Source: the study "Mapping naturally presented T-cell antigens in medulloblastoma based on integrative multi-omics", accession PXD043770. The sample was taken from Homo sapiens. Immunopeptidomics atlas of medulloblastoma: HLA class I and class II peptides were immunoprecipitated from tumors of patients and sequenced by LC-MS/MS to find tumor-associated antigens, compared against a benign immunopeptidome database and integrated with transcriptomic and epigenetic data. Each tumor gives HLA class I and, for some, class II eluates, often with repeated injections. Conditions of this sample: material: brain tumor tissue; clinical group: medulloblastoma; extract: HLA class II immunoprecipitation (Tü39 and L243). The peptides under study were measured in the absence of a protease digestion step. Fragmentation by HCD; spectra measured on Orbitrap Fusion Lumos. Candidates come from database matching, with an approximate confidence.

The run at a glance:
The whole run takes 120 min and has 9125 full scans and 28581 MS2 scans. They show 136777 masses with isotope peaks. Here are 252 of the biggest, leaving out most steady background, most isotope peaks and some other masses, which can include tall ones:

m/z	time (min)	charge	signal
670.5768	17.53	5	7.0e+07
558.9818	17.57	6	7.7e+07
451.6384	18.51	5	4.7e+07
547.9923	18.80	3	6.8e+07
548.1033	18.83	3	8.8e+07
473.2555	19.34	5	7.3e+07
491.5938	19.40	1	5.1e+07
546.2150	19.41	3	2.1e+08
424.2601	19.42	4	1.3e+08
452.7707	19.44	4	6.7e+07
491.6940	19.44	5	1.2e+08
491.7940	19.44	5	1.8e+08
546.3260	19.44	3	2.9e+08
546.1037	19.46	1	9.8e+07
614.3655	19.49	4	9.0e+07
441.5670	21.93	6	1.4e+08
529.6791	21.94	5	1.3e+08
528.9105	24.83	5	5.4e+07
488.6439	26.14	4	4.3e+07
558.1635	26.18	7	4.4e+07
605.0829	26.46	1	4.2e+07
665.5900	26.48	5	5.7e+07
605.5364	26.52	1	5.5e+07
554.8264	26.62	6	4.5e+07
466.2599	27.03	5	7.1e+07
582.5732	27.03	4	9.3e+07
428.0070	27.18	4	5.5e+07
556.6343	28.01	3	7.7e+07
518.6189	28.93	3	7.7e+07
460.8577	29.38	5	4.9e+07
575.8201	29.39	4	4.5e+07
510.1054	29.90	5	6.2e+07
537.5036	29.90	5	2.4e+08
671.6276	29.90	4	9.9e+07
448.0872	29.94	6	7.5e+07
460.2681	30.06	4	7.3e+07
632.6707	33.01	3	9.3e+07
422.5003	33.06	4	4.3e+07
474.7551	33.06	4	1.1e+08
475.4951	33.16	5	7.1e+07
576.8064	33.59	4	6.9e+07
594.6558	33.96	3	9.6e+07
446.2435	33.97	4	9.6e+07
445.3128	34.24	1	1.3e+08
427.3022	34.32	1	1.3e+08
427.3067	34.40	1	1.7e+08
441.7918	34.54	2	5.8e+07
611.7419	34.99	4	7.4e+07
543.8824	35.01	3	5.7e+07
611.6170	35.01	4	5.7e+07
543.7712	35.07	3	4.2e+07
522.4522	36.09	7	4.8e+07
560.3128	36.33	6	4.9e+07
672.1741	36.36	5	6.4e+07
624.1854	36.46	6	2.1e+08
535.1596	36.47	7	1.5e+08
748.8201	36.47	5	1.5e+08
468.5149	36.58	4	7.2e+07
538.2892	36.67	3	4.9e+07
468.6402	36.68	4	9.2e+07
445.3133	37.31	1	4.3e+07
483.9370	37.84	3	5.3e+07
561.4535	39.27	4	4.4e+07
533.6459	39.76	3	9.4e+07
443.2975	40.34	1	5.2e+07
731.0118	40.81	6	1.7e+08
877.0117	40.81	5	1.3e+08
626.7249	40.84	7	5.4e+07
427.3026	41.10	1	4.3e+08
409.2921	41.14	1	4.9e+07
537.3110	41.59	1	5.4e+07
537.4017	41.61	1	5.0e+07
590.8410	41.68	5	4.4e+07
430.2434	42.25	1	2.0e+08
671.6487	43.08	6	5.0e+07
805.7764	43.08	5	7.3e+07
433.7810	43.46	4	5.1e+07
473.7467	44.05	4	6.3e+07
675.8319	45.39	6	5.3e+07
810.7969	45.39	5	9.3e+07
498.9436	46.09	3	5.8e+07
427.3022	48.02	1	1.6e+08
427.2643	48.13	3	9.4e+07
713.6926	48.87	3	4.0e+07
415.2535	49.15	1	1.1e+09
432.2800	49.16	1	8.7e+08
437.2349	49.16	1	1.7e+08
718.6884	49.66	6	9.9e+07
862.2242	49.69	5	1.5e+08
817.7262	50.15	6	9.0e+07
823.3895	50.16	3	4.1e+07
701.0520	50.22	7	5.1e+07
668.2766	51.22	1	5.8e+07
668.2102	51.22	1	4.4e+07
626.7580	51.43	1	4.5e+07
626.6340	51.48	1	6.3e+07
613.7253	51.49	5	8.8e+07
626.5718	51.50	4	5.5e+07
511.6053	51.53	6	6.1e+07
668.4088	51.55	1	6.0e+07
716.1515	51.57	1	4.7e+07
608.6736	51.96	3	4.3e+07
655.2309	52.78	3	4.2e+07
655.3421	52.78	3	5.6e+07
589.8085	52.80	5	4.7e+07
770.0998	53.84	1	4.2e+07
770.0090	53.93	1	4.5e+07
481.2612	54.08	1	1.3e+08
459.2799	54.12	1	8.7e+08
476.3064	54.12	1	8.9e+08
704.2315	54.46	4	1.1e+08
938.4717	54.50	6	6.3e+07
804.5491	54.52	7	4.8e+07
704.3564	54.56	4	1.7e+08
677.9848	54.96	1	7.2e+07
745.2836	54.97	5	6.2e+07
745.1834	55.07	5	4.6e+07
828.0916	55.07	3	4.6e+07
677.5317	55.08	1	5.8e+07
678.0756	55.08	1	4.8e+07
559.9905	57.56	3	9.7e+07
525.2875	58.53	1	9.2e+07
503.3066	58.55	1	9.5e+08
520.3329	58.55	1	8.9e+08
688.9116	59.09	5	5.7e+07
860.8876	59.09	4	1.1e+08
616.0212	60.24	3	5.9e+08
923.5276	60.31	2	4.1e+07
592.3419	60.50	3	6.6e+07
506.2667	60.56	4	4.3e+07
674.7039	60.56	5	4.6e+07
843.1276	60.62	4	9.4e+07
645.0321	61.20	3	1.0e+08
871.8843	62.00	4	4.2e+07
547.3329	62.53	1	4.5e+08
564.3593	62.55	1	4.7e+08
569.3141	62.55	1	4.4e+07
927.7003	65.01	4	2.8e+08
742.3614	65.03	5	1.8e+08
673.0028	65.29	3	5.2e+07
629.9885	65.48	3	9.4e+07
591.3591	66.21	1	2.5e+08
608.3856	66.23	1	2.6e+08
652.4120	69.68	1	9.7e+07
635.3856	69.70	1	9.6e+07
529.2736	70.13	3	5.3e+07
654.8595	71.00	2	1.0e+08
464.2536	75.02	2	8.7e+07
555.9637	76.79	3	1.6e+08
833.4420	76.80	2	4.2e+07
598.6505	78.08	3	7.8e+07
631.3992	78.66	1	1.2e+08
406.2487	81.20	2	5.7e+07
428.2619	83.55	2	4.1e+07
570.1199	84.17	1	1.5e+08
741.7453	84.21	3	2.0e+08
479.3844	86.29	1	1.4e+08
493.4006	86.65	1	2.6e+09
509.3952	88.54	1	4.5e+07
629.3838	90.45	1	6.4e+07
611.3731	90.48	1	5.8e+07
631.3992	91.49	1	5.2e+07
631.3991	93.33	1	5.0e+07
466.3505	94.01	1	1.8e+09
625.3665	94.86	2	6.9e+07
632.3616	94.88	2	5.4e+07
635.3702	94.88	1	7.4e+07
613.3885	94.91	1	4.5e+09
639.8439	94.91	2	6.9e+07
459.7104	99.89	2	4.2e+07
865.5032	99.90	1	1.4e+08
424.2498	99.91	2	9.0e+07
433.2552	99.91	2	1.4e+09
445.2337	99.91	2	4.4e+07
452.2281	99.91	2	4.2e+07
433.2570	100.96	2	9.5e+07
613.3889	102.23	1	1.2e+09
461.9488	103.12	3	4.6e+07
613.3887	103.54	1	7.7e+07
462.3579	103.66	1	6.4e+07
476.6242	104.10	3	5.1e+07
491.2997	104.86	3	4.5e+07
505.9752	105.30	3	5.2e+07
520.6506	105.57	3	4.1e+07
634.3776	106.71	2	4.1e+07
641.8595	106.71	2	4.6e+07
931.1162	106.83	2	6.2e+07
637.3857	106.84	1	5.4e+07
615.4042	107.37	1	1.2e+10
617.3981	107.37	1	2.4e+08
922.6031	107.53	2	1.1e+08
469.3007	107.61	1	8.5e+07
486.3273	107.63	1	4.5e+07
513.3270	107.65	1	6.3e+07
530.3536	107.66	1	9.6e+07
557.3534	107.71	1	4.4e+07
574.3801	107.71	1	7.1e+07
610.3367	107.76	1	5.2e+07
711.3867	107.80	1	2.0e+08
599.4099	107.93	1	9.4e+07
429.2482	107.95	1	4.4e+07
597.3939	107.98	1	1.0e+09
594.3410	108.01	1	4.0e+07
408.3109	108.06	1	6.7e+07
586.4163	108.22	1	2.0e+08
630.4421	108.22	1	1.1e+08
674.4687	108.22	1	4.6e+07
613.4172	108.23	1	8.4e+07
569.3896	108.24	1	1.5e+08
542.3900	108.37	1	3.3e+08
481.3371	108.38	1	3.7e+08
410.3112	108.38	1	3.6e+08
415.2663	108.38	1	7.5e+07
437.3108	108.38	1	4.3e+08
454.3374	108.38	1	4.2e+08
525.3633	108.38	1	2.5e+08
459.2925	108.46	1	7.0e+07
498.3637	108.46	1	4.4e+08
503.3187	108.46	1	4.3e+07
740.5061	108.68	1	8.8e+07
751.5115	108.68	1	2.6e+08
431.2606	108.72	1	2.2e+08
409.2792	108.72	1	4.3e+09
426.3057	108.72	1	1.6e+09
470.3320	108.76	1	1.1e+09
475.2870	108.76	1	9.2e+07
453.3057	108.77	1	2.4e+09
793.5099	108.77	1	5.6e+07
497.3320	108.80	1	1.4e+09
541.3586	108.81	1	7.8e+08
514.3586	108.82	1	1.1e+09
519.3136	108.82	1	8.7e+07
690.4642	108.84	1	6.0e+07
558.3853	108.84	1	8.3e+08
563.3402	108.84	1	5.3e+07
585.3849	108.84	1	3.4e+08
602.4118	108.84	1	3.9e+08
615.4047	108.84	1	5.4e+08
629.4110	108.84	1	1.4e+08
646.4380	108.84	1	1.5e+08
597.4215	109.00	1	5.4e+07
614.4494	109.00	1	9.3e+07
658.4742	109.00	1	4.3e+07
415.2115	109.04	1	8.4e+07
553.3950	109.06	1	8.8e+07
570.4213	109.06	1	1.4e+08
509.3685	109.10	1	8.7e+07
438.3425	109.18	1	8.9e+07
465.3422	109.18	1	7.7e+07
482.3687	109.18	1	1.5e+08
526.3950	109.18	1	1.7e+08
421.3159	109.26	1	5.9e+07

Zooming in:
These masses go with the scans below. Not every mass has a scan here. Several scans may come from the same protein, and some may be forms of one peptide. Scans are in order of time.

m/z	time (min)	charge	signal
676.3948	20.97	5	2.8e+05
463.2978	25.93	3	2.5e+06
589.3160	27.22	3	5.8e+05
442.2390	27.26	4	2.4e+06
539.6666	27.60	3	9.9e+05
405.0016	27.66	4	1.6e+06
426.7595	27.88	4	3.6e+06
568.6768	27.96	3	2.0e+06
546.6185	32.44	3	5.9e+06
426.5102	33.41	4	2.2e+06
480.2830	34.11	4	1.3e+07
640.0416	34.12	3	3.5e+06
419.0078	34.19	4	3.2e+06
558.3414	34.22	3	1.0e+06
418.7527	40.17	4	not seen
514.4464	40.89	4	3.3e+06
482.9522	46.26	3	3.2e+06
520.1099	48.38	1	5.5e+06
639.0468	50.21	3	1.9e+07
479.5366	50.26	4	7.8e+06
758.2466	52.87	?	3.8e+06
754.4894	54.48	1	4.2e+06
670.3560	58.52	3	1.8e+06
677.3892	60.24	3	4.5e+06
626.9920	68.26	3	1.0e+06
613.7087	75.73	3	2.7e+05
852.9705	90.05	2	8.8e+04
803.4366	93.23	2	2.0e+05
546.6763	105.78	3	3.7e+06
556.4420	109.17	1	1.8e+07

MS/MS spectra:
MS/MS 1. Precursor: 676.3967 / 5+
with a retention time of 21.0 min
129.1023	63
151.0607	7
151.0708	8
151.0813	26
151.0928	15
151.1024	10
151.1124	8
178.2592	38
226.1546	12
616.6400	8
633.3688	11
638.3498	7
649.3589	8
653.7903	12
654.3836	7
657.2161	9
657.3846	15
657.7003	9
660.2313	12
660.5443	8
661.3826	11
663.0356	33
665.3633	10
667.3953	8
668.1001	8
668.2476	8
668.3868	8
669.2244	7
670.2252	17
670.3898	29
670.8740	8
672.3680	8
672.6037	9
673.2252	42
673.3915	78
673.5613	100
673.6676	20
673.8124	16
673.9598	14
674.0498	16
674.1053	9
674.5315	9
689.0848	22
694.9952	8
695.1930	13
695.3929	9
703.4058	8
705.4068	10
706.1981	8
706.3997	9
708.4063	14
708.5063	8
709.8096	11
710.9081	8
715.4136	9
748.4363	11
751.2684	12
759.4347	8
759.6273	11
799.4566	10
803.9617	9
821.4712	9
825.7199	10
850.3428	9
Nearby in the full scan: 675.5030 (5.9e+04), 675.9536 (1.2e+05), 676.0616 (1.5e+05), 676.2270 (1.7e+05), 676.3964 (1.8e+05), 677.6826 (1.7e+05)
Fragment annotation: -
Sequence: none found

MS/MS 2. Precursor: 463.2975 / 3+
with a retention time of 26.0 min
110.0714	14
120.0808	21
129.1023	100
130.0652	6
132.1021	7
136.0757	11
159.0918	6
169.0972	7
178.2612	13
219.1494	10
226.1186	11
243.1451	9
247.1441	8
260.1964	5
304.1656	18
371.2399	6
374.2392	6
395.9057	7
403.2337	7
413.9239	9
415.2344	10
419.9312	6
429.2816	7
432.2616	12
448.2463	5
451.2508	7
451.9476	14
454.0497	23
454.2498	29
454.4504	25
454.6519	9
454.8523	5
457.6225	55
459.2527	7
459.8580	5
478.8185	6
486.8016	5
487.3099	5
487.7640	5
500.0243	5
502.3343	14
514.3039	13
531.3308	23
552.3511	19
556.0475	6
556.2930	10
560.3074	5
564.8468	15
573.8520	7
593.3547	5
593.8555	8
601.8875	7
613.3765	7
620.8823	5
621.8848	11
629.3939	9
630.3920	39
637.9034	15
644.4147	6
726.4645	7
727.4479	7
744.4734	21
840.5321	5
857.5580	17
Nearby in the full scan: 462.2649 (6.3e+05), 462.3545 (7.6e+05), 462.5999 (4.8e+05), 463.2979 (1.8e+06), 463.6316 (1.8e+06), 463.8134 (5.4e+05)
Fragment annotation: {"120.0808": "imm F", "132.1021": "y1", "169.0972": "b2-17", "219.1494": "internal VF-28", "243.1451": "internal NK", "247.1441": "internal VF", "260.1964": "y2", "304.1656": "internal GVF", "371.2399": "internal NKK", "374.2392": "y3", "403.2337": "internal GVFV", "415.2344": "b4-17", "429.2816": "y7(2+)", "432.2616": "b4", "457.6225": "parent-17(3+)", "478.8185": "y8(2+)", "502.3343": "y4", "514.3039": "b5-17", "531.3308": "b5", "552.3511": "y9(2+)", "564.8468": "b10(2+)", "601.8875": "y10(2+)", "621.8848": "y11-17(2+)", "630.3920": "y11(2+)", "644.4147": "b6", "727.4479": "y6-17", "744.4734": "y6", "840.5321": "y7-17", "857.5580": "y7"}
Sequence: KGVFVLNKKNKL
Certainty: 99%

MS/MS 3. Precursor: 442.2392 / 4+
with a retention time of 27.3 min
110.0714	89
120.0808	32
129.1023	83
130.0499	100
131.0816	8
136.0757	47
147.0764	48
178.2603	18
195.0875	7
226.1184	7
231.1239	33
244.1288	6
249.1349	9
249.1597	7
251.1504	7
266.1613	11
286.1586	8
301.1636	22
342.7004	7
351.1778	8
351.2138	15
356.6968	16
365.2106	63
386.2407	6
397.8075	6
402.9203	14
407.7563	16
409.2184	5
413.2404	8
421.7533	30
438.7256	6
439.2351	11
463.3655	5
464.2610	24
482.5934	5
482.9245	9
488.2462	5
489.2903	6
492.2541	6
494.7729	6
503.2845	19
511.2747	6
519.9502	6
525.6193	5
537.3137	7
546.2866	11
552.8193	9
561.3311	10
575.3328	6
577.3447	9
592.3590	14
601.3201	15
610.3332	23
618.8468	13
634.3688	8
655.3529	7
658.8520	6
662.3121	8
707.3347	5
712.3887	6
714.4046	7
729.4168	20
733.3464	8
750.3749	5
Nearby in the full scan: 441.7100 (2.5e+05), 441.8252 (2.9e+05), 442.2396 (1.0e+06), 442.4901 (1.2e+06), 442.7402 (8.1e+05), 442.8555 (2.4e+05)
Fragment annotation: {"110.0714": "imm H", "130.0499": "y1-17", "136.0757": "imm Y", "147.0764": "y1", "195.0875": "internal HG", "244.1288": "internal DK", "249.1349": "b2-17", "251.1504": "internal IH", "266.1613": "b2", "351.1778": "internal HGGV", "356.6968": "b7-17(2+)", "365.2106": "b7(2+)", "413.2404": "b8-17(2+)", "421.7533": "b8(2+)", "494.7729": "b9-17(2+)", "503.2845": "b9(2+)", "552.8193": "b10(2+)", "575.3328": "b6-17", "592.3590": "b6", "610.3332": "b11(2+)", "662.3121": "y6", "712.3887": "b7-17", "729.4168": "b7"}
Sequence: KHGGVIHIYVDKNSAQ
Certainty: 99%

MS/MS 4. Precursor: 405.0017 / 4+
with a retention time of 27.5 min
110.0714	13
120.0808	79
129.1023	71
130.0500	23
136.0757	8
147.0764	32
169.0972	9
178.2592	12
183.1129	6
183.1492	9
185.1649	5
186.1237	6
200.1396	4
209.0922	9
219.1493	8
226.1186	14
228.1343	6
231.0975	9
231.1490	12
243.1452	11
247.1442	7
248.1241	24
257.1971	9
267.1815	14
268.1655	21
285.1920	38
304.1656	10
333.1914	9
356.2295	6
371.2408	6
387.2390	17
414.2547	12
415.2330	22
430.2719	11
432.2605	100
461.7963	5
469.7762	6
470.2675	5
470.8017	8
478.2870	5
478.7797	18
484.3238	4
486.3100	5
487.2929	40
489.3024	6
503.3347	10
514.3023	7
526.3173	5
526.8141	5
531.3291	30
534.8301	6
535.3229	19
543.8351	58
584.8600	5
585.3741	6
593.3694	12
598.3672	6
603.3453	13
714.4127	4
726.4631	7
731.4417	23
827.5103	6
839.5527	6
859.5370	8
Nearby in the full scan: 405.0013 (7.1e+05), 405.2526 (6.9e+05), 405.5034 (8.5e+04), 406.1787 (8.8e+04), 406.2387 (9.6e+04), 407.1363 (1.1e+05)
Relative to scan 2, this peptide measures about 229.11 Da heavier. Recurring here: that scan's b4 and b5. Shifted by that mass, divided by the ion's charge: that scan's y2 to 489.3024 (y4 here), y3 to 603.3453 (y5 here), y4 to 731.4417 (y6 here), y7(2+) to 543.8351 (y9(2+) here), y8(2+) to 593.3694 (y10(2+) here).
Fragment annotation: {"120.0808": "imm F", "130.0500": "y1-17", "147.0764": "y1", "169.0972": "b2-17", "186.1237": "b2", "200.1396": "internal LN-28", "219.1493": "internal VF-28", "228.1343": "internal LN", "231.0975": "y2-17", "243.1452": "internal NK", "247.1442": "internal VF", "248.1241": "y2", "257.1971": "a3", "267.1815": "b3-18", "268.1655": "b3-17", "285.1920": "b3", "304.1656": "internal GVF", "356.2295": "internal LNK", "371.2408": "internal NKK", "414.2547": "b4-18", "415.2330": "b4-17", "430.2719": "y7(2+)", "432.2605": "b4", "478.2870": "y8-18(2+)", "478.7797": "y8-17(2+)", "484.3238": "internal LNKK", "487.2929": "y8(2+)", "489.3024": "y4", "503.3347": "a5", "514.3023": "b5-17", "531.3291": "b5", "534.8301": "y9-18(2+)", "535.3229": "y9-17(2+)", "543.8351": "y9(2+)", "584.8600": "y10-17(2+)", "593.3694": "y10(2+)", "603.3453": "y5", "714.4127": "y6-17", "731.4417": "y6", "859.5370": "y7"}
Sequence: KGVFVLNKKNKLTQ
Certainty: 99%

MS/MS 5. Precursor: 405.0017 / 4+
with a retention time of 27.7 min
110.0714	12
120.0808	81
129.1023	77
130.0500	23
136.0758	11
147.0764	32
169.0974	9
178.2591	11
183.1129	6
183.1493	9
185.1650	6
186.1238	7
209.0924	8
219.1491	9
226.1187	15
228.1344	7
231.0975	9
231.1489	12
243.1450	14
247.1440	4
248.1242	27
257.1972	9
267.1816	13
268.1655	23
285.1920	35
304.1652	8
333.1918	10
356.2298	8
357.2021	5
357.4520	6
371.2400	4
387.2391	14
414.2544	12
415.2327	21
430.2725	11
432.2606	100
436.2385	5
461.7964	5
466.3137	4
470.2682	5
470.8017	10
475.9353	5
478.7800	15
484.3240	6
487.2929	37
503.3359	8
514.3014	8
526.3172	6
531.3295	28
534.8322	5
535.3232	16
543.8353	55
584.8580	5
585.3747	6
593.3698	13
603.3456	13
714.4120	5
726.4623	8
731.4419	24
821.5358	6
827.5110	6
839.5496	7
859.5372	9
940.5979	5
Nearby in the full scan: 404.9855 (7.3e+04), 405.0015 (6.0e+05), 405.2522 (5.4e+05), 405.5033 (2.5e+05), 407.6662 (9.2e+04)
Same precursor as scan 4 and at about the same time. Recurring here: scan 4's y2, y5, y6, y7, y7(2+), y8(2+), y9(2+) and y10(2+).
Fragment annotation: {"120.0808": "imm F", "130.0500": "y1-17", "147.0764": "y1", "169.0974": "b2-17", "186.1238": "b2", "219.1491": "internal VF-28", "228.1344": "internal LN", "231.0975": "y2-17", "243.1450": "internal NK", "247.1440": "internal VF", "248.1242": "y2", "257.1972": "a3", "267.1816": "b3-18", "268.1655": "b3-17", "285.1920": "b3", "304.1652": "internal GVF", "356.2298": "internal LNK", "371.2400": "internal NKK", "414.2544": "b4-18", "415.2327": "b4-17", "430.2725": "y7(2+)", "432.2606": "b4", "478.7800": "y8-17(2+)", "484.3240": "internal LNKK", "487.2929": "y8(2+)", "503.3359": "a5", "514.3014": "b5-17", "531.3295": "b5", "534.8322": "y9-18(2+)", "535.3232": "y9-17(2+)", "543.8353": "y9(2+)", "584.8580": "y10-17(2+)", "593.3698": "y10(2+)", "603.3456": "y5", "714.4120": "y6-17", "731.4419": "y6", "859.5372": "y7"}
Sequence: KGVFVLNKKNKLTQ
Certainty: 99%

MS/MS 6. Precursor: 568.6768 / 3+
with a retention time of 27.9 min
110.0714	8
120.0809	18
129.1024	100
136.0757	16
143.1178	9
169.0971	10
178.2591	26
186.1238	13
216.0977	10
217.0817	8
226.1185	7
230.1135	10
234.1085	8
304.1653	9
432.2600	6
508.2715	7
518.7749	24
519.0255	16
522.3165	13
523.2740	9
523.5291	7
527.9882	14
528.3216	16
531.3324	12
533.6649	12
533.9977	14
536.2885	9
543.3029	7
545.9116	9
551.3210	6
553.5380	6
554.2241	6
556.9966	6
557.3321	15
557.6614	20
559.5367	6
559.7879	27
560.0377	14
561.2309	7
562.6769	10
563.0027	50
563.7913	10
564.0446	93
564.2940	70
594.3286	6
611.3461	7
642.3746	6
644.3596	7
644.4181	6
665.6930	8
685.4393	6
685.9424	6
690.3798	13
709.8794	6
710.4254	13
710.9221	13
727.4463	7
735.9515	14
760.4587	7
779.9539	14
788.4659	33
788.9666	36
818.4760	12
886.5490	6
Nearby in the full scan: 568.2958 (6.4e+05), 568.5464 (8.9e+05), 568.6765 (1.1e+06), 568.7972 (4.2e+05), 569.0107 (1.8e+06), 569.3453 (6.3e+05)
Against scan 4, this peptide measures about 87.03 Da heavier. Recurring here: scan 4's b2, b4 and b5. Shifted by that mass: scan 4's y1 to 234.1085 (y2 here), y5 to 690.3798 (y6 here), y6 to 818.4760 (y7 here).
Fragment annotation: {"120.0809": "imm F", "169.0971": "b2-17", "186.1238": "b2", "216.0977": "y2-18", "217.0817": "y2-17", "234.1085": "y2", "304.1653": "internal GVF", "432.2600": "b4", "531.3324": "b5", "562.6769": "parent-18(3+)", "563.0027": "parent-17(3+)", "644.4181": "b6", "685.4393": "b12(2+)", "685.9424": "b12(2+)+i", "690.3798": "y6", "710.4254": "y12(2+)", "710.9221": "y12(2+)+i", "727.4463": "b13-17(2+)", "735.9515": "b13(2+)", "779.9539": "y14-17(2+)", "788.4659": "y14(2+)", "788.9666": "y14(2+)+i", "818.4760": "y7", "886.5490": "b8"}
Sequence: KGVFVLNKKNKLTQS
Certainty: 99%

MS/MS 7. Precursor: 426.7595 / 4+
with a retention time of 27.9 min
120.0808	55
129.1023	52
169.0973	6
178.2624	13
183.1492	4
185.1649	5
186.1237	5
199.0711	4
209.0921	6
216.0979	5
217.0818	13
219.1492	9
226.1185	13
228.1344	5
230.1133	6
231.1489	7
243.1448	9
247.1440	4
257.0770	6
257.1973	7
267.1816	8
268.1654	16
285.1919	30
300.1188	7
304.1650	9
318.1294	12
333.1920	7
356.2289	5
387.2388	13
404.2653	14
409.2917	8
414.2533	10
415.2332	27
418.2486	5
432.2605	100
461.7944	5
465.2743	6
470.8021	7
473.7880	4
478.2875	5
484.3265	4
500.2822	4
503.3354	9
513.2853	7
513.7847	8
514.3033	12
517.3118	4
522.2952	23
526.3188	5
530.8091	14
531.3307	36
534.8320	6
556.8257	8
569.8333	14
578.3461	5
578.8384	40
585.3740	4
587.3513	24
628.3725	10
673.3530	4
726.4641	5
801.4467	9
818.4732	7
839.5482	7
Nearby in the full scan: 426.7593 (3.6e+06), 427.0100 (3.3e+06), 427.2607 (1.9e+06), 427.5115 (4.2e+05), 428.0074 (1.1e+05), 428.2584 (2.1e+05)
Same neutral mass as scan 6, at another charge and at about the same time. Shared peaks include that scan's b2, b4, b5 and y7.
Fragment annotation: {"120.0808": "imm F", "169.0973": "b2-17", "186.1237": "b2", "216.0979": "y2-18", "217.0818": "y2-17", "219.1492": "internal VF-28", "228.1344": "internal LN", "230.1133": "internal TQ", "243.1448": "internal NK", "247.1440": "internal VF", "257.1973": "a3", "267.1816": "b3-18", "268.1654": "b3-17", "285.1919": "b3", "304.1650": "internal GVF", "318.1294": "y3-17", "356.2289": "internal LNK", "404.2653": "a4", "414.2533": "b4-18", "415.2332": "b4-17", "432.2605": "b4", "465.2743": "y8-17(2+)", "473.7880": "y8(2+)", "484.3265": "internal LNKK", "503.3354": "a5", "514.3033": "b5-17", "522.2952": "y9-17(2+)", "530.8091": "y9(2+)", "531.3307": "b5", "578.3461": "y10-18(2+)", "578.8384": "y10-17(2+)", "587.3513": "y10(2+)", "628.3725": "y11-17(2+)", "673.3530": "y6-17", "801.4467": "y7-17", "818.4732": "y7"}
Sequence: KGVFVLNKKNKLTQS
Certainty: 99%

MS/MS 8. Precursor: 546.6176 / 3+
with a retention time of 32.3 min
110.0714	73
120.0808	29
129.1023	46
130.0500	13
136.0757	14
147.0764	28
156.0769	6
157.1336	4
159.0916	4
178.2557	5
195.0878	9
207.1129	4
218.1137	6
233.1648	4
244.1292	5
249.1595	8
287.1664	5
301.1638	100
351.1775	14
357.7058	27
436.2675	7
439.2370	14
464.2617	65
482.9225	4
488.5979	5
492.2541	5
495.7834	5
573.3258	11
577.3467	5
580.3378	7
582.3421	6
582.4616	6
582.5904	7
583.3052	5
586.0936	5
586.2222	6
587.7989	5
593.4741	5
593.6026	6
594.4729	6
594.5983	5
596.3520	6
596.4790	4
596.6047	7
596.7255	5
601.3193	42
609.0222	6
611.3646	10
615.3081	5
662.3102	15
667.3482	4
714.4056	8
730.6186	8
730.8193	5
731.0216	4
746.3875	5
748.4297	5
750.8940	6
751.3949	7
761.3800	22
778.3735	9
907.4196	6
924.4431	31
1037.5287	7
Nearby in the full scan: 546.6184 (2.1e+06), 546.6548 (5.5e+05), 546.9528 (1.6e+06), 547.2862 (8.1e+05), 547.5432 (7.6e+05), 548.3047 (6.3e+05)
Compared with scan 3, the neutral mass is about 128.10 Da lighter. Shared peaks include that scan's y1 and y6. Shifted by that mass, divided by the ion's charge: scan 3's b6 to 464.2617 (b5 here), b7 to 601.3193 (b6 here), b7(2+) to 301.1638 (b6(2+) here), b8(2+) to 357.7058 (b7(2+) here), b9(2+) to 439.2370 (b8(2+) here).
Fragment annotation: {"110.0714": "imm H", "130.0500": "y1-17", "136.0757": "imm Y", "147.0764": "y1", "195.0878": "b2", "218.1137": "y2", "244.1292": "internal DK", "301.1638": "b6(2+)", "351.1775": "b4", "357.7058": "b7(2+)", "436.2675": "a5", "439.2370": "b8(2+)", "464.2617": "b5", "573.3258": "a6", "583.3052": "b6-18", "587.7989": "y10(2+)", "601.3193": "b6", "662.3102": "y6", "667.3482": "b12(2+)", "714.4056": "b7", "746.3875": "b14(2+)", "750.8940": "y14(2+)", "751.3949": "y14(2+)+i", "761.3800": "y7", "907.4196": "y8-17", "924.4431": "y8", "1037.5287": "y9"}
Sequence: HGGVIHIYVDKNSAQ
Certainty: 99%

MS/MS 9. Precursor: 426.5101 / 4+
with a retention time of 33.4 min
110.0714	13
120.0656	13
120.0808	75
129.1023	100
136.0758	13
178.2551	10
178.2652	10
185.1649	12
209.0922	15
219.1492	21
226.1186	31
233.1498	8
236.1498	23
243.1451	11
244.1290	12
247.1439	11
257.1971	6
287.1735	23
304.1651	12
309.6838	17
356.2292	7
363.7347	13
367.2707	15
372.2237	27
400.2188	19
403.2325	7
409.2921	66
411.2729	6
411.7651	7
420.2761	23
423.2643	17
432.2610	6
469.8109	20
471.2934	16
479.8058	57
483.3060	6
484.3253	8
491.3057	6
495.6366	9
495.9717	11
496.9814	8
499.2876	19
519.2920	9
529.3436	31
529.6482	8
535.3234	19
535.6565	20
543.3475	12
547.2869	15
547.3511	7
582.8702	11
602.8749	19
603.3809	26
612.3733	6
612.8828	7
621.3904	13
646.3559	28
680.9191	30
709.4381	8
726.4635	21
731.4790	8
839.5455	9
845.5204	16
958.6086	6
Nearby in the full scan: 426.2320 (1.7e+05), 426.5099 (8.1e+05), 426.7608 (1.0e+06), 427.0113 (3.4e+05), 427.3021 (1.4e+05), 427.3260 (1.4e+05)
Fragment annotation: {"120.0656": "y1", "120.0808": "imm F", "233.1498": "y2", "304.1651": "internal GVF", "356.2292": "internal LNK", "372.2237": "a4", "400.2188": "b4", "403.2325": "internal GVFV", "423.2643": "y7(2+)", "432.2610": "internal KGVF", "471.2934": "y8-17(2+)", "479.8058": "y8(2+)", "484.3253": "internal LNKK", "496.9814": "y13(3+)", "499.2876": "b5", "529.3436": "y9(2+)", "535.3234": "y14(3+)", "535.6565": "y14(3+)+i", "602.8749": "y10(2+)", "603.3809": "y5", "646.3559": "b6", "680.9191": "y12(2+)", "731.4790": "y6", "845.5204": "y7", "958.6086": "y8"}
Sequence: VDKGVFVLNKKNKLT
Certainty: 99%

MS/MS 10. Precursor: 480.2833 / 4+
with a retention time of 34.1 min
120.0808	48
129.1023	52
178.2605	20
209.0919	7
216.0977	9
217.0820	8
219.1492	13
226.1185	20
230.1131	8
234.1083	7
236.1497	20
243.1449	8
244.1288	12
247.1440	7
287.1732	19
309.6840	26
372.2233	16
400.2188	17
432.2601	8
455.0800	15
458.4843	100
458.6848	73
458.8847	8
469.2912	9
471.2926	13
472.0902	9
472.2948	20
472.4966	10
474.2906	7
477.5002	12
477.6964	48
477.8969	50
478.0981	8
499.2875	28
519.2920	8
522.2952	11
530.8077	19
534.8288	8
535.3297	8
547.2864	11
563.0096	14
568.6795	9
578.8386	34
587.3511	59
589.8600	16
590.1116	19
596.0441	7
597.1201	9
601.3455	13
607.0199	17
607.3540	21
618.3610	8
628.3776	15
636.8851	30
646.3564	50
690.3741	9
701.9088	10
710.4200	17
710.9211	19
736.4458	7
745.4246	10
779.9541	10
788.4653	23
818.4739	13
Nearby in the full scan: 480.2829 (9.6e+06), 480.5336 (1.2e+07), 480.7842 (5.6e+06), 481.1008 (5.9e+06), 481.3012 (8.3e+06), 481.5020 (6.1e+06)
Against scan 7, the neutral mass is about 214.10 Da heavier. Shared peaks include scan 7's y7, y9(2+) and y10(2+). Moved by the same mass: scan 7's b2 to 400.2188 (b4 here), b3 to 499.2875 (b5 here), b4 to 646.3564 (b6 here), b5 to 745.4246 (b7 here).
Fragment annotation: {"120.0808": "imm F", "216.0977": "y2-18", "217.0820": "y2-17", "234.1083": "y2", "372.2233": "a4", "400.2188": "b4", "432.2601": "internal KGVF", "471.2926": "a5", "499.2875": "b5", "522.2952": "y9-17(2+)", "530.8077": "y9(2+)", "568.6795": "y15(3+)", "578.8386": "y10-17(2+)", "587.3511": "y10(2+)", "607.0199": "y16(3+)", "607.3540": "y16(3+)+i", "618.3610": "a6", "628.3776": "y11-17(2+)", "636.8851": "y11(2+)", "646.3564": "b6", "690.3741": "y6", "701.9088": "y12-17(2+)", "710.4200": "y12(2+)", "710.9211": "y12(2+)+i", "745.4246": "b7", "779.9541": "y14-17(2+)", "788.4653": "y14(2+)", "818.4739": "y7"}
Sequence: VDKGVFVLNKKNKLTQS
Certainty: 99%

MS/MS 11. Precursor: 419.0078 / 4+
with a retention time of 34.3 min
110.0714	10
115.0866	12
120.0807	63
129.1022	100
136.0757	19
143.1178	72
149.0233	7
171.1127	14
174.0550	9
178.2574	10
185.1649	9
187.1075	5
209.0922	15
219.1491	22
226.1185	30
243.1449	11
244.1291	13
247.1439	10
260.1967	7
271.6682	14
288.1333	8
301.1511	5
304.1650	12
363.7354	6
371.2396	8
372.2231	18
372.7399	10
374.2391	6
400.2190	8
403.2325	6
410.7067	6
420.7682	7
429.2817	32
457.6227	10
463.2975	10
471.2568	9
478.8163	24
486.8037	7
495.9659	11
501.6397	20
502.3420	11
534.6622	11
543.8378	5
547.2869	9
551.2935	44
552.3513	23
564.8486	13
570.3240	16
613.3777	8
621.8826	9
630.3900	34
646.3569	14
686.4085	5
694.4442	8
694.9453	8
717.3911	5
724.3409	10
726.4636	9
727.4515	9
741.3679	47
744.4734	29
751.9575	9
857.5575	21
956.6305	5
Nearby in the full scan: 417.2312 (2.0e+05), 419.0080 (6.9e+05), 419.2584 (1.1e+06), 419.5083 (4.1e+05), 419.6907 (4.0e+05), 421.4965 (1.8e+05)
Against scan 2, the neutral mass is about 285.13 Da heavier. Shared peaks include scan 2's y2, y3, y6, y7, y7(2+), y8(2+), y9(2+) and y11(2+). Moved by the same mass: scan 2's b4 to 717.3911 (b7 here).
Fragment annotation: {"120.0807": "imm F", "143.1178": "a2", "171.1127": "b2", "219.1491": "internal VF-28", "243.1449": "internal NK", "244.1291": "internal DK", "247.1439": "internal VF", "260.1967": "y2", "301.1511": "internal DKG", "304.1650": "internal GVF", "371.2396": "internal NKK", "372.7399": "y6(2+)", "374.2391": "y3", "400.2190": "b8-17(2+)", "403.2325": "internal GVFV", "420.7682": "y7-17(2+)", "429.2817": "y7(2+)", "463.2975": "y12(3+)", "471.2568": "b5", "478.8163": "y8(2+)", "501.6397": "y13(3+)", "534.6622": "y14(3+)", "543.8378": "y9-17(2+)", "552.3513": "y9(2+)", "570.3240": "b6", "621.8826": "y11-17(2+)", "630.3900": "y11(2+)", "694.4442": "y12(2+)", "694.9453": "y12(2+)+i", "717.3911": "b7", "727.4515": "y6-17", "744.4734": "y6", "751.9575": "y13(2+)", "857.5575": "y7", "956.6305": "y8"}
Sequence: AVDKGVFVLNKKNKL
Certainty: 99%

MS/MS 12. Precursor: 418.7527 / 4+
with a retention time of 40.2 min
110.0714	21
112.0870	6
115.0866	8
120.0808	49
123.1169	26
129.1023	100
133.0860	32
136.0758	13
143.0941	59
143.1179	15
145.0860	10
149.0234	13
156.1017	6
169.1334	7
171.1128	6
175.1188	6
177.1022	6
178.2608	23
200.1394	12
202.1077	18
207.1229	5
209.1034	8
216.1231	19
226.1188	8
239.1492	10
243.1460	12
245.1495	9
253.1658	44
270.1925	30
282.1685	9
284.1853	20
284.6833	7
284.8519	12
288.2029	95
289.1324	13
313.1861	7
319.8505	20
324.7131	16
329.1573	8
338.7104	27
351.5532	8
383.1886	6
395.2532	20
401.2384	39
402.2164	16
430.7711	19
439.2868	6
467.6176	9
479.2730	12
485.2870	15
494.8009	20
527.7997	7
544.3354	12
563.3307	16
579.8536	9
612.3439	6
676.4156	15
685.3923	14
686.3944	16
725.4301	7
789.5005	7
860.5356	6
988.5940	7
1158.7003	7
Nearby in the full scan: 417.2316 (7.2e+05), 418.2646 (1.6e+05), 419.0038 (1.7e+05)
Fragment annotation: {"110.0714": "imm H", "282.1685": "b5(2+)", "313.1861": "b3", "338.7104": "b6(2+)", "395.2532": "b7(2+)", "430.7711": "b8(2+)", "467.6176": "b13(3+)", "494.8009": "b9(2+)", "544.3354": "b10(2+)", "563.3307": "b5", "579.8536": "b11(2+)", "676.4156": "b6", "789.5005": "b7", "860.5356": "b8", "988.5940": "b9", "1158.7003": "b11"}
Sequence: PKSHLIIAQVAKNPVG
Certainty: 98%

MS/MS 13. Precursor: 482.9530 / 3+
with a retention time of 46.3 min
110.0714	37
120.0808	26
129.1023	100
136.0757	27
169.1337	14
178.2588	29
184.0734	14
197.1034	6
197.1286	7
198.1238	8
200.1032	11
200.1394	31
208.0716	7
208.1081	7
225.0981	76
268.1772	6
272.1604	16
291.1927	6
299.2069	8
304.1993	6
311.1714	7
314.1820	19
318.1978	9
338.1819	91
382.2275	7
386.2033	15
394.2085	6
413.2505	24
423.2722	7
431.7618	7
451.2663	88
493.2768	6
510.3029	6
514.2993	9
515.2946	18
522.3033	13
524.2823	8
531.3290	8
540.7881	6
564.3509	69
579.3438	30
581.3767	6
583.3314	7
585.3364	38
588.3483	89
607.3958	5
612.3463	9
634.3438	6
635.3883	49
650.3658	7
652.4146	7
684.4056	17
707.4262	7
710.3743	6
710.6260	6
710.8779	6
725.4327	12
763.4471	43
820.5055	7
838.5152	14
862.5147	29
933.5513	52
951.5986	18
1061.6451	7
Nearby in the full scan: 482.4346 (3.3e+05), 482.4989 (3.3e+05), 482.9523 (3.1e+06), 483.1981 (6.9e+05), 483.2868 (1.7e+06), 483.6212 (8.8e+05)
Against scan 12, this peptide measures about 225.14 Da lighter. Moved by the same mass, divided by the ion's charge: scan 12's b5 to 338.1819 (b3 here), b6 to 451.2663 (b4 here), b7 to 564.3509 (b5 here), b8 to 635.3883 (b6 here), b8(2+) to 318.1978 (b6(2+) here).
Fragment annotation: {"110.0714": "imm H", "169.1337": "internal PV-28", "197.1034": "a2", "197.1286": "internal PV", "200.1032": "internal AQ", "200.1394": "internal AK", "225.0981": "b2", "272.1604": "y3", "299.2069": "internal VAK", "311.1714": "internal NPV", "314.1820": "internal AKN", "318.1978": "b6(2+)", "338.1819": "b3", "382.2275": "b7(2+)", "386.2033": "y4", "413.2505": "internal VAKN", "423.2722": "a4", "431.7618": "b8(2+)", "451.2663": "b4", "514.2993": "y5", "531.3290": "b10(2+)", "564.3509": "b5", "579.3438": "b11-18(2+)", "585.3364": "y6", "588.3483": "b11(2+)", "607.3958": "a6", "635.3883": "b6", "684.4056": "y7", "763.4471": "b7", "862.5147": "b8", "933.5513": "b9", "1061.6451": "b10"}
Sequence: SHLIIAQVAKNPVG
Certainty: 99%

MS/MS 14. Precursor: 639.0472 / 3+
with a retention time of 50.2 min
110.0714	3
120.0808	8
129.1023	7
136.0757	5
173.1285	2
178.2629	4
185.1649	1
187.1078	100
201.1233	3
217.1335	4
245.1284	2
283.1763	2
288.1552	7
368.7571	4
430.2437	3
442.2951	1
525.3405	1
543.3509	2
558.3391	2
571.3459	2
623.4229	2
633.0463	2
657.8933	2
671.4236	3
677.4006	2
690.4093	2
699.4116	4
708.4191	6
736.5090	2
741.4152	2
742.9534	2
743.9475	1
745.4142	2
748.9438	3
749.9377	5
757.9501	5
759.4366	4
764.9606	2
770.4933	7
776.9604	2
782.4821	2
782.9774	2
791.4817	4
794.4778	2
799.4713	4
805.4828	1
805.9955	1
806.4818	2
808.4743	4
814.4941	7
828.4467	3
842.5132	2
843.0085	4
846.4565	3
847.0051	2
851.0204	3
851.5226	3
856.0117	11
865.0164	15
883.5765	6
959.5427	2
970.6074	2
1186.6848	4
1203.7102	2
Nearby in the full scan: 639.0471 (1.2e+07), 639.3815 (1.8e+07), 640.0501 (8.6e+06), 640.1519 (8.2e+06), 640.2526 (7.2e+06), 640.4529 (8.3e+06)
Fragment annotation: {"120.0808": "imm F", "173.1285": "internal LS-28", "187.1078": "y2", "201.1233": "internal LS", "217.1335": "a2", "245.1284": "b2", "283.1763": "internal PGK", "288.1552": "y3", "430.2437": "b4", "442.2951": "b8(2+)", "558.3391": "b5", "623.4229": "internal PGKKLV", "633.0463": "parent-18(3+)", "657.8933": "b12(2+)", "671.4236": "b6", "699.4116": "b13-18(2+)", "708.4191": "b13(2+)", "748.9438": "b14-18(2+)", "757.9501": "b14(2+)", "770.4933": "b7", "805.4828": "b15-18(2+)", "814.4941": "b15(2+)", "856.0117": "b16-18(2+)", "865.0164": "b16(2+)", "883.5765": "b8", "970.6074": "b9", "1186.6848": "b11"}
Sequence: FPGKKLVLSSEKTVLTPA
Certainty: 99%

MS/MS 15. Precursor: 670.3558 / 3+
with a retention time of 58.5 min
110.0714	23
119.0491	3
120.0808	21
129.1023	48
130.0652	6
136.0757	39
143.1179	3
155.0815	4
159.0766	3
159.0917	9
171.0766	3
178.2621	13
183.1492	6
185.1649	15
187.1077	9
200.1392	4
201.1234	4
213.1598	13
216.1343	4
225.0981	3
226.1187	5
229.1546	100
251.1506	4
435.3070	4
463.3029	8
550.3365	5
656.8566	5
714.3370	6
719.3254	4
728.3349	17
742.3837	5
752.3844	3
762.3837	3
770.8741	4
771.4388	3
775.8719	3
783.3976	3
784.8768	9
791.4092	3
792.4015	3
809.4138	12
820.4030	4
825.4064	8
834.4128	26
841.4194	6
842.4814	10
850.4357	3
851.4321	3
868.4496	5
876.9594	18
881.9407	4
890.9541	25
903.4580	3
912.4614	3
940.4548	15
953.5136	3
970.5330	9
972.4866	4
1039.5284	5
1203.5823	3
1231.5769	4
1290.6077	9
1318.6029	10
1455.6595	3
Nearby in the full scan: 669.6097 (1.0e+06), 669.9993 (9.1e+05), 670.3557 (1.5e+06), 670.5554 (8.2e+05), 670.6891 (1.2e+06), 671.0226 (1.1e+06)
Fragment annotation: {"110.0714": "imm H", "185.1649": "a2", "213.1598": "b2", "225.0981": "internal HS", "229.1546": "y2", "251.1506": "internal LH", "435.3070": "a4", "463.3029": "b4", "550.3365": "b5", "762.3837": "b14(2+)", "771.4388": "y7", "791.4092": "b8-18", "809.4138": "b8", "825.4064": "b16-18(2+)", "834.4128": "b16(2+)", "842.4814": "y8", "881.9407": "b17-18(2+)", "890.9541": "b17(2+)", "912.4614": "a9", "940.4548": "b9", "953.5136": "y9-17", "970.5330": "y9", "1039.5284": "b10"}
Sequence: VILHSGSDMVQAERSGIPI
Certainty: 99%

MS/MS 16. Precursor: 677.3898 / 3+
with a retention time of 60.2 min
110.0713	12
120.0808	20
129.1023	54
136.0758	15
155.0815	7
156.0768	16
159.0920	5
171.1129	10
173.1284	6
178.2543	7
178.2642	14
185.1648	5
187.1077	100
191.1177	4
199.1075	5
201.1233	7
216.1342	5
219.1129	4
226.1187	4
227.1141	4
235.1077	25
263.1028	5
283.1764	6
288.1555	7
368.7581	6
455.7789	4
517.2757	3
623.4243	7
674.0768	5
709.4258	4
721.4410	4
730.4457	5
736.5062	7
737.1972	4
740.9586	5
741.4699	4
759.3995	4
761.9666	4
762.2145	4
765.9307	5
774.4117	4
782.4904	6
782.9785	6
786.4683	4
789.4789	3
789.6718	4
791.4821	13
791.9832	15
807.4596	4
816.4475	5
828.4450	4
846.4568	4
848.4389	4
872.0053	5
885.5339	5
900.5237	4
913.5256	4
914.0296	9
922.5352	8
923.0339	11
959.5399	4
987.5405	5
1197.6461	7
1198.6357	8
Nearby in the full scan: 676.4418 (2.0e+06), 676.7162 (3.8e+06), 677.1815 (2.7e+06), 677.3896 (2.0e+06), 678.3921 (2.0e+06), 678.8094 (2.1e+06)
Compared with scan 14, the neutral mass is about 115.03 Da heavier. Shared peaks include that scan's y2 and y3. Moved by the same mass, divided by the ion's charge: that scan's b13(2+) to 765.9307 (b14(2+) here), b15(2+) to 872.0053 (b16(2+) here), b16(2+) to 922.5352 (b17(2+) here).
Fragment annotation: {"120.0808": "imm F", "187.1077": "y2", "235.1077": "a2", "263.1028": "b2", "283.1764": "internal PGK", "288.1555": "y3", "623.4243": "internal PGKKLV", "765.9307": "b14(2+)", "872.0053": "b16(2+)", "913.5256": "b17-18(2+)", "922.5352": "b17(2+)", "923.0339": "b17(2+)+i"}
Sequence: DFPGKKLVLSSEKTVLTPA
Certainty: 90%

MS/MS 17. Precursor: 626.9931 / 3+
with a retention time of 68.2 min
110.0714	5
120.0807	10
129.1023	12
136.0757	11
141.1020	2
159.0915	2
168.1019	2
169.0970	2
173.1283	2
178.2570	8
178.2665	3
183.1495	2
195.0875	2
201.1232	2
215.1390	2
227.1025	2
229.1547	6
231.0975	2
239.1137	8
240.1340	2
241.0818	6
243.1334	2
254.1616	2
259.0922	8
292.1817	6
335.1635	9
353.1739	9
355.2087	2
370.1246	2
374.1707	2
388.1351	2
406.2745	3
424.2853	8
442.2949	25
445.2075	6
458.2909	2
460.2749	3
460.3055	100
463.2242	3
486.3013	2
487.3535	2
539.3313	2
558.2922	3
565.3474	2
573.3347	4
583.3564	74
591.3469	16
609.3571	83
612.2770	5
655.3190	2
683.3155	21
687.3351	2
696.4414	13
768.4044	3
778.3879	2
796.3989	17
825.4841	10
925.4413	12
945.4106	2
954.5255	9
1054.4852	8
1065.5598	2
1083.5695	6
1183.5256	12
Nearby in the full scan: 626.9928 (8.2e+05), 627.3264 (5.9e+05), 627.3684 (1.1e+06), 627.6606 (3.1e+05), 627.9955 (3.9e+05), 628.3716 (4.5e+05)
Fragment annotation: {"110.0714": "imm H", "120.0807": "imm F", "229.1547": "y2", "239.1137": "b2", "292.1817": "y5(2+)", "355.2087": "internal PRT", "370.1246": "internal EEE-18", "374.1707": "internal PEF", "388.1351": "internal EEE", "445.2075": "internal PEFA", "463.2242": "b8(2+)", "486.3013": "y4", "558.2922": "internal PEFAI", "565.3474": "y5-18", "583.3564": "y5", "612.2770": "b5", "655.3190": "a6", "683.3155": "b6", "687.3351": "internal PEFAIE", "696.4414": "y6", "768.4044": "a7", "778.3879": "b7-18", "796.3989": "b7", "825.4841": "y7", "925.4413": "b8", "954.5255": "y8", "1054.4852": "b9", "1065.5598": "y9-18", "1083.5695": "y9", "1183.5256": "b10"}
Sequence: THPEFAIEEELPRTPL
Certainty: 99%

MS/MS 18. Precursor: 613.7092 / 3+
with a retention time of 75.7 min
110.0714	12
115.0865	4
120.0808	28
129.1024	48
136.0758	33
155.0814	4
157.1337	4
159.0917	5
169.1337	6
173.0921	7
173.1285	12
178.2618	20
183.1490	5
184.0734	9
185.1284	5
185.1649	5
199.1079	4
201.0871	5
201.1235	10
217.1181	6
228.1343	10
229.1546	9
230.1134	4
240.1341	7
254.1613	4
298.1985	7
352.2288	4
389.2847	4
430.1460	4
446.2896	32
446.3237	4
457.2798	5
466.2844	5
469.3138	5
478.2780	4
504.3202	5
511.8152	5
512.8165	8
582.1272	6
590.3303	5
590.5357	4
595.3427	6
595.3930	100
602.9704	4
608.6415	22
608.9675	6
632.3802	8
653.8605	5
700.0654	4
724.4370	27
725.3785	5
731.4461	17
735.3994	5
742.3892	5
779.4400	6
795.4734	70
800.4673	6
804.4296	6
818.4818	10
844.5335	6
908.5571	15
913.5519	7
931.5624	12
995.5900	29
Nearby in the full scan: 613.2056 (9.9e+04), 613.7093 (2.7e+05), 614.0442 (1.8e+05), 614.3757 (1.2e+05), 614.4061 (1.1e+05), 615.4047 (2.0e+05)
Fragment annotation: {"136.0758": "imm Y", "157.1337": "internal LA-28", "173.0921": "internal AE-28", "173.1285": "internal IS-28", "185.1284": "internal LA", "201.0871": "internal AE", "201.1235": "internal IS", "228.1343": "b2", "229.1546": "y2", "254.1613": "internal PR", "298.1985": "y5(2+)", "457.2798": "b8-18(2+)", "466.2844": "b8(2+)", "469.3138": "b4", "504.3202": "internal KIYV", "595.3930": "y5", "632.3802": "b5", "724.4370": "y6", "731.4461": "b6", "795.4734": "y7", "844.5335": "b7", "908.5571": "y8", "913.5519": "b8-18", "931.5624": "b8", "995.5900": "y9"}
Sequence: VQKIYVISLAEPRLPL
Certainty: 99%

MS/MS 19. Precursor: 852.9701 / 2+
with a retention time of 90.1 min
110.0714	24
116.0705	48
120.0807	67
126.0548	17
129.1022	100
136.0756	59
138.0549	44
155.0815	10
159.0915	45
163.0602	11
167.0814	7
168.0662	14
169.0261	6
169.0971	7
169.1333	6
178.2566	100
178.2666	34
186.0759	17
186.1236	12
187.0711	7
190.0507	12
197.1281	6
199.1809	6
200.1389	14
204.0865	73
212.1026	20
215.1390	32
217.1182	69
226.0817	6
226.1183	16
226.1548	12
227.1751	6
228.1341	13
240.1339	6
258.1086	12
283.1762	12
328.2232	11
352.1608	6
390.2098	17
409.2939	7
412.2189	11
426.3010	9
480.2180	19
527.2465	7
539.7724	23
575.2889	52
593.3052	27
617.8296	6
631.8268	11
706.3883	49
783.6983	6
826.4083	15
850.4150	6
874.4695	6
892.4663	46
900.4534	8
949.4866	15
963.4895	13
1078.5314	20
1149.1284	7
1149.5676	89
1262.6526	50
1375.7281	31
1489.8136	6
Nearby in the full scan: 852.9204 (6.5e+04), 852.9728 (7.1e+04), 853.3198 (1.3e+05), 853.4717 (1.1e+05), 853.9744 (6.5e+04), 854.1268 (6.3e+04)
Fragment annotation: {"110.0714": "imm H", "116.0705": "y1", "159.0915": "imm W", "187.0711": "internal GE", "197.1281": "internal IT-18", "199.1809": "internal LL-28", "215.1390": "internal IT", "217.1182": "y2", "227.1751": "internal LL", "258.1086": "internal GEA", "328.2232": "internal LIT", "352.1608": "b3", "480.2180": "b4", "539.7724": "b9(2+)", "575.2889": "b10(2+)", "593.3052": "b5", "631.8268": "b11(2+)", "706.3883": "b6", "892.4663": "b7", "949.4866": "b8", "1078.5314": "b9", "1149.5676": "b10", "1262.6526": "b11", "1375.7281": "b12"}
Sequence: VDHQLLWGEALLITP
Certainty: 99%

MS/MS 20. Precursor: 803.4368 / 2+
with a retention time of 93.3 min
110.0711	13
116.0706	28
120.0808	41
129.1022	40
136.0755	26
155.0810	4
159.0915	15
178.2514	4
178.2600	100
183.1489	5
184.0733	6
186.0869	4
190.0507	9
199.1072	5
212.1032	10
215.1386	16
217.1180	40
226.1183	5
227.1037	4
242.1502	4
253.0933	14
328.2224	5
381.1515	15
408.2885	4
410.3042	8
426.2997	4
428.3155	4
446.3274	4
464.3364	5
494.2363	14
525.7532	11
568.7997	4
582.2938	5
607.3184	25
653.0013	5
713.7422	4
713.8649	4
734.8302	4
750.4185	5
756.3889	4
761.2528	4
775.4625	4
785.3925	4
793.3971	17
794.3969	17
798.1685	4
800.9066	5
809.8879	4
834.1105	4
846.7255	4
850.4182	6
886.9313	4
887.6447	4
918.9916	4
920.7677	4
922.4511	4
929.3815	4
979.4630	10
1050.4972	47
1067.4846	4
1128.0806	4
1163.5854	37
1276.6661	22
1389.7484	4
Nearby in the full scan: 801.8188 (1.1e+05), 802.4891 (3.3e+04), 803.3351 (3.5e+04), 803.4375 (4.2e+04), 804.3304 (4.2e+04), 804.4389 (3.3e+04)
Compared with scan 19, this peptide measures about 99.07 Da lighter. The peaks in common include that scan's y1 and y2. Moved by the same mass: that scan's b3 to 253.0933 (b2 here), b4 to 381.1515 (b3 here), b5 to 494.2363 (b4 here), b6 to 607.3184 (b5 here), b7 to 793.3971 (b6 here).
Fragment annotation: {"110.0711": "imm H", "116.0706": "y1", "159.0915": "imm W", "199.1072": "y2-18", "215.1386": "internal IT", "217.1180": "y2", "242.1502": "internal QL", "253.0933": "b2", "328.2224": "internal LIT", "381.1515": "b3", "494.2363": "b4", "525.7532": "b9(2+)", "582.2938": "b10(2+)", "607.3184": "b5", "793.3971": "b6", "794.3969": "b6+i", "850.4182": "b7", "979.4630": "b8", "1050.4972": "b9", "1163.5854": "b10", "1276.6661": "b11", "1389.7484": "b12"}
Sequence: DHQLLWGEALLITP
Certainty: 99%

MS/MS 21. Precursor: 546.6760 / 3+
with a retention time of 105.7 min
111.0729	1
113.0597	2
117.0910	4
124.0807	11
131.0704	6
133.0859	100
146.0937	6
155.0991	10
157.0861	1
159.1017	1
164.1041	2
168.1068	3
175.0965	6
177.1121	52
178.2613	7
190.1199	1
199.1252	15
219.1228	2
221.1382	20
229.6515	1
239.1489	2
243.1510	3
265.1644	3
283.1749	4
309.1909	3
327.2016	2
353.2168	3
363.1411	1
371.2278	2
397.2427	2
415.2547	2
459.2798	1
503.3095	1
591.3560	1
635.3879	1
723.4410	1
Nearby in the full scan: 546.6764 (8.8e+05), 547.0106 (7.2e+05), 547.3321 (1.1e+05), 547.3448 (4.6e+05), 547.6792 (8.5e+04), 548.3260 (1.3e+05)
Fragment annotation: -
Sequence: no confident match

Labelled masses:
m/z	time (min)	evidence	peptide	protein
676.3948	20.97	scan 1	not assigned	-
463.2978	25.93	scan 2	KGVFVLNKKNKL	C3
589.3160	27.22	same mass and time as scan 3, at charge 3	KHGGVIHIYVDKNSAQ	RBM39
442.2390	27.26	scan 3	KHGGVIHIYVDKNSAQ	RBM39
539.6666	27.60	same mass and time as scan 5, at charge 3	KGVFVLNKKNKLTQ	C3
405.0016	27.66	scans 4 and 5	KGVFVLNKKNKLTQ	C3
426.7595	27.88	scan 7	KGVFVLNKKNKLTQS	C3
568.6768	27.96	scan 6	KGVFVLNKKNKLTQS	C3
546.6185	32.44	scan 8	HGGVIHIYVDKNSAQ	RBM39
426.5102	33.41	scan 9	VDKGVFVLNKKNKLT	C3
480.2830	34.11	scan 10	VDKGVFVLNKKNKLTQS	C3
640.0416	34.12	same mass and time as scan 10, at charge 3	VDKGVFVLNKKNKLTQS	C3
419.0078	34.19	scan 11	AVDKGVFVLNKKNKL	C3
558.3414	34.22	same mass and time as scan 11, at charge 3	AVDKGVFVLNKKNKL	C3
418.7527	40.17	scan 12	PKSHLIIAQVAKNPVG	BTD
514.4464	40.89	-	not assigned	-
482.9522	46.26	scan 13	SHLIIAQVAKNPVG	BTD
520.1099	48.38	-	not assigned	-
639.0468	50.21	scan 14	FPGKKLVLSSEKTVLTPA	C3
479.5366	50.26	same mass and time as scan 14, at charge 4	FPGKKLVLSSEKTVLTPA	C3
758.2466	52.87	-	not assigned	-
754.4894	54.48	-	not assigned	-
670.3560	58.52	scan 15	VILHSGSDMVQAERSGIPI	C3
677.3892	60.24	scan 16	DFPGKKLVLSSEKTVLTPA	C3
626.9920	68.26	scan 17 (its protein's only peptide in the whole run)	THPEFAIEEELPRTPL	ATP2B4 (rests on one peptide)
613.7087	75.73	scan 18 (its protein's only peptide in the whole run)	VQKIYVISLAEPRLPL	DARS1 (rests on one peptide)
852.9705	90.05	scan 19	VDHQLLWGEALLITP	GAA
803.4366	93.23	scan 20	DHQLLWGEALLITP	GAA
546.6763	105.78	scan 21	not assigned	-
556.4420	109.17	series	likely an ethoxylated polymer, in a series 44.026 Da apart in neutral mass	-

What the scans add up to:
- Scans 2, 4, 5, 6, 7, 9, 10, 11, 14, 15 and 16: 9 peptides of Complement C3 (C3, P01024). These scans cover residues 61-79, 330-348 and 597-614 of its 1663 residues.
- Scans 3 and 8: 2 peptides of RNA-binding protein 39 (RBM39, Q14498). These scans cover residues 456-471 of its 530 residues.
- Scans 12 and 13: 2 peptides of Biotinidase (BTD, P43251). These scans cover residues 328-343 of its 543 residues.
- Scans 19 and 20: 2 peptides of Lysosomal alpha-glucosidase (GAA, P10253). These scans cover residues 740-754 of its 952 residues.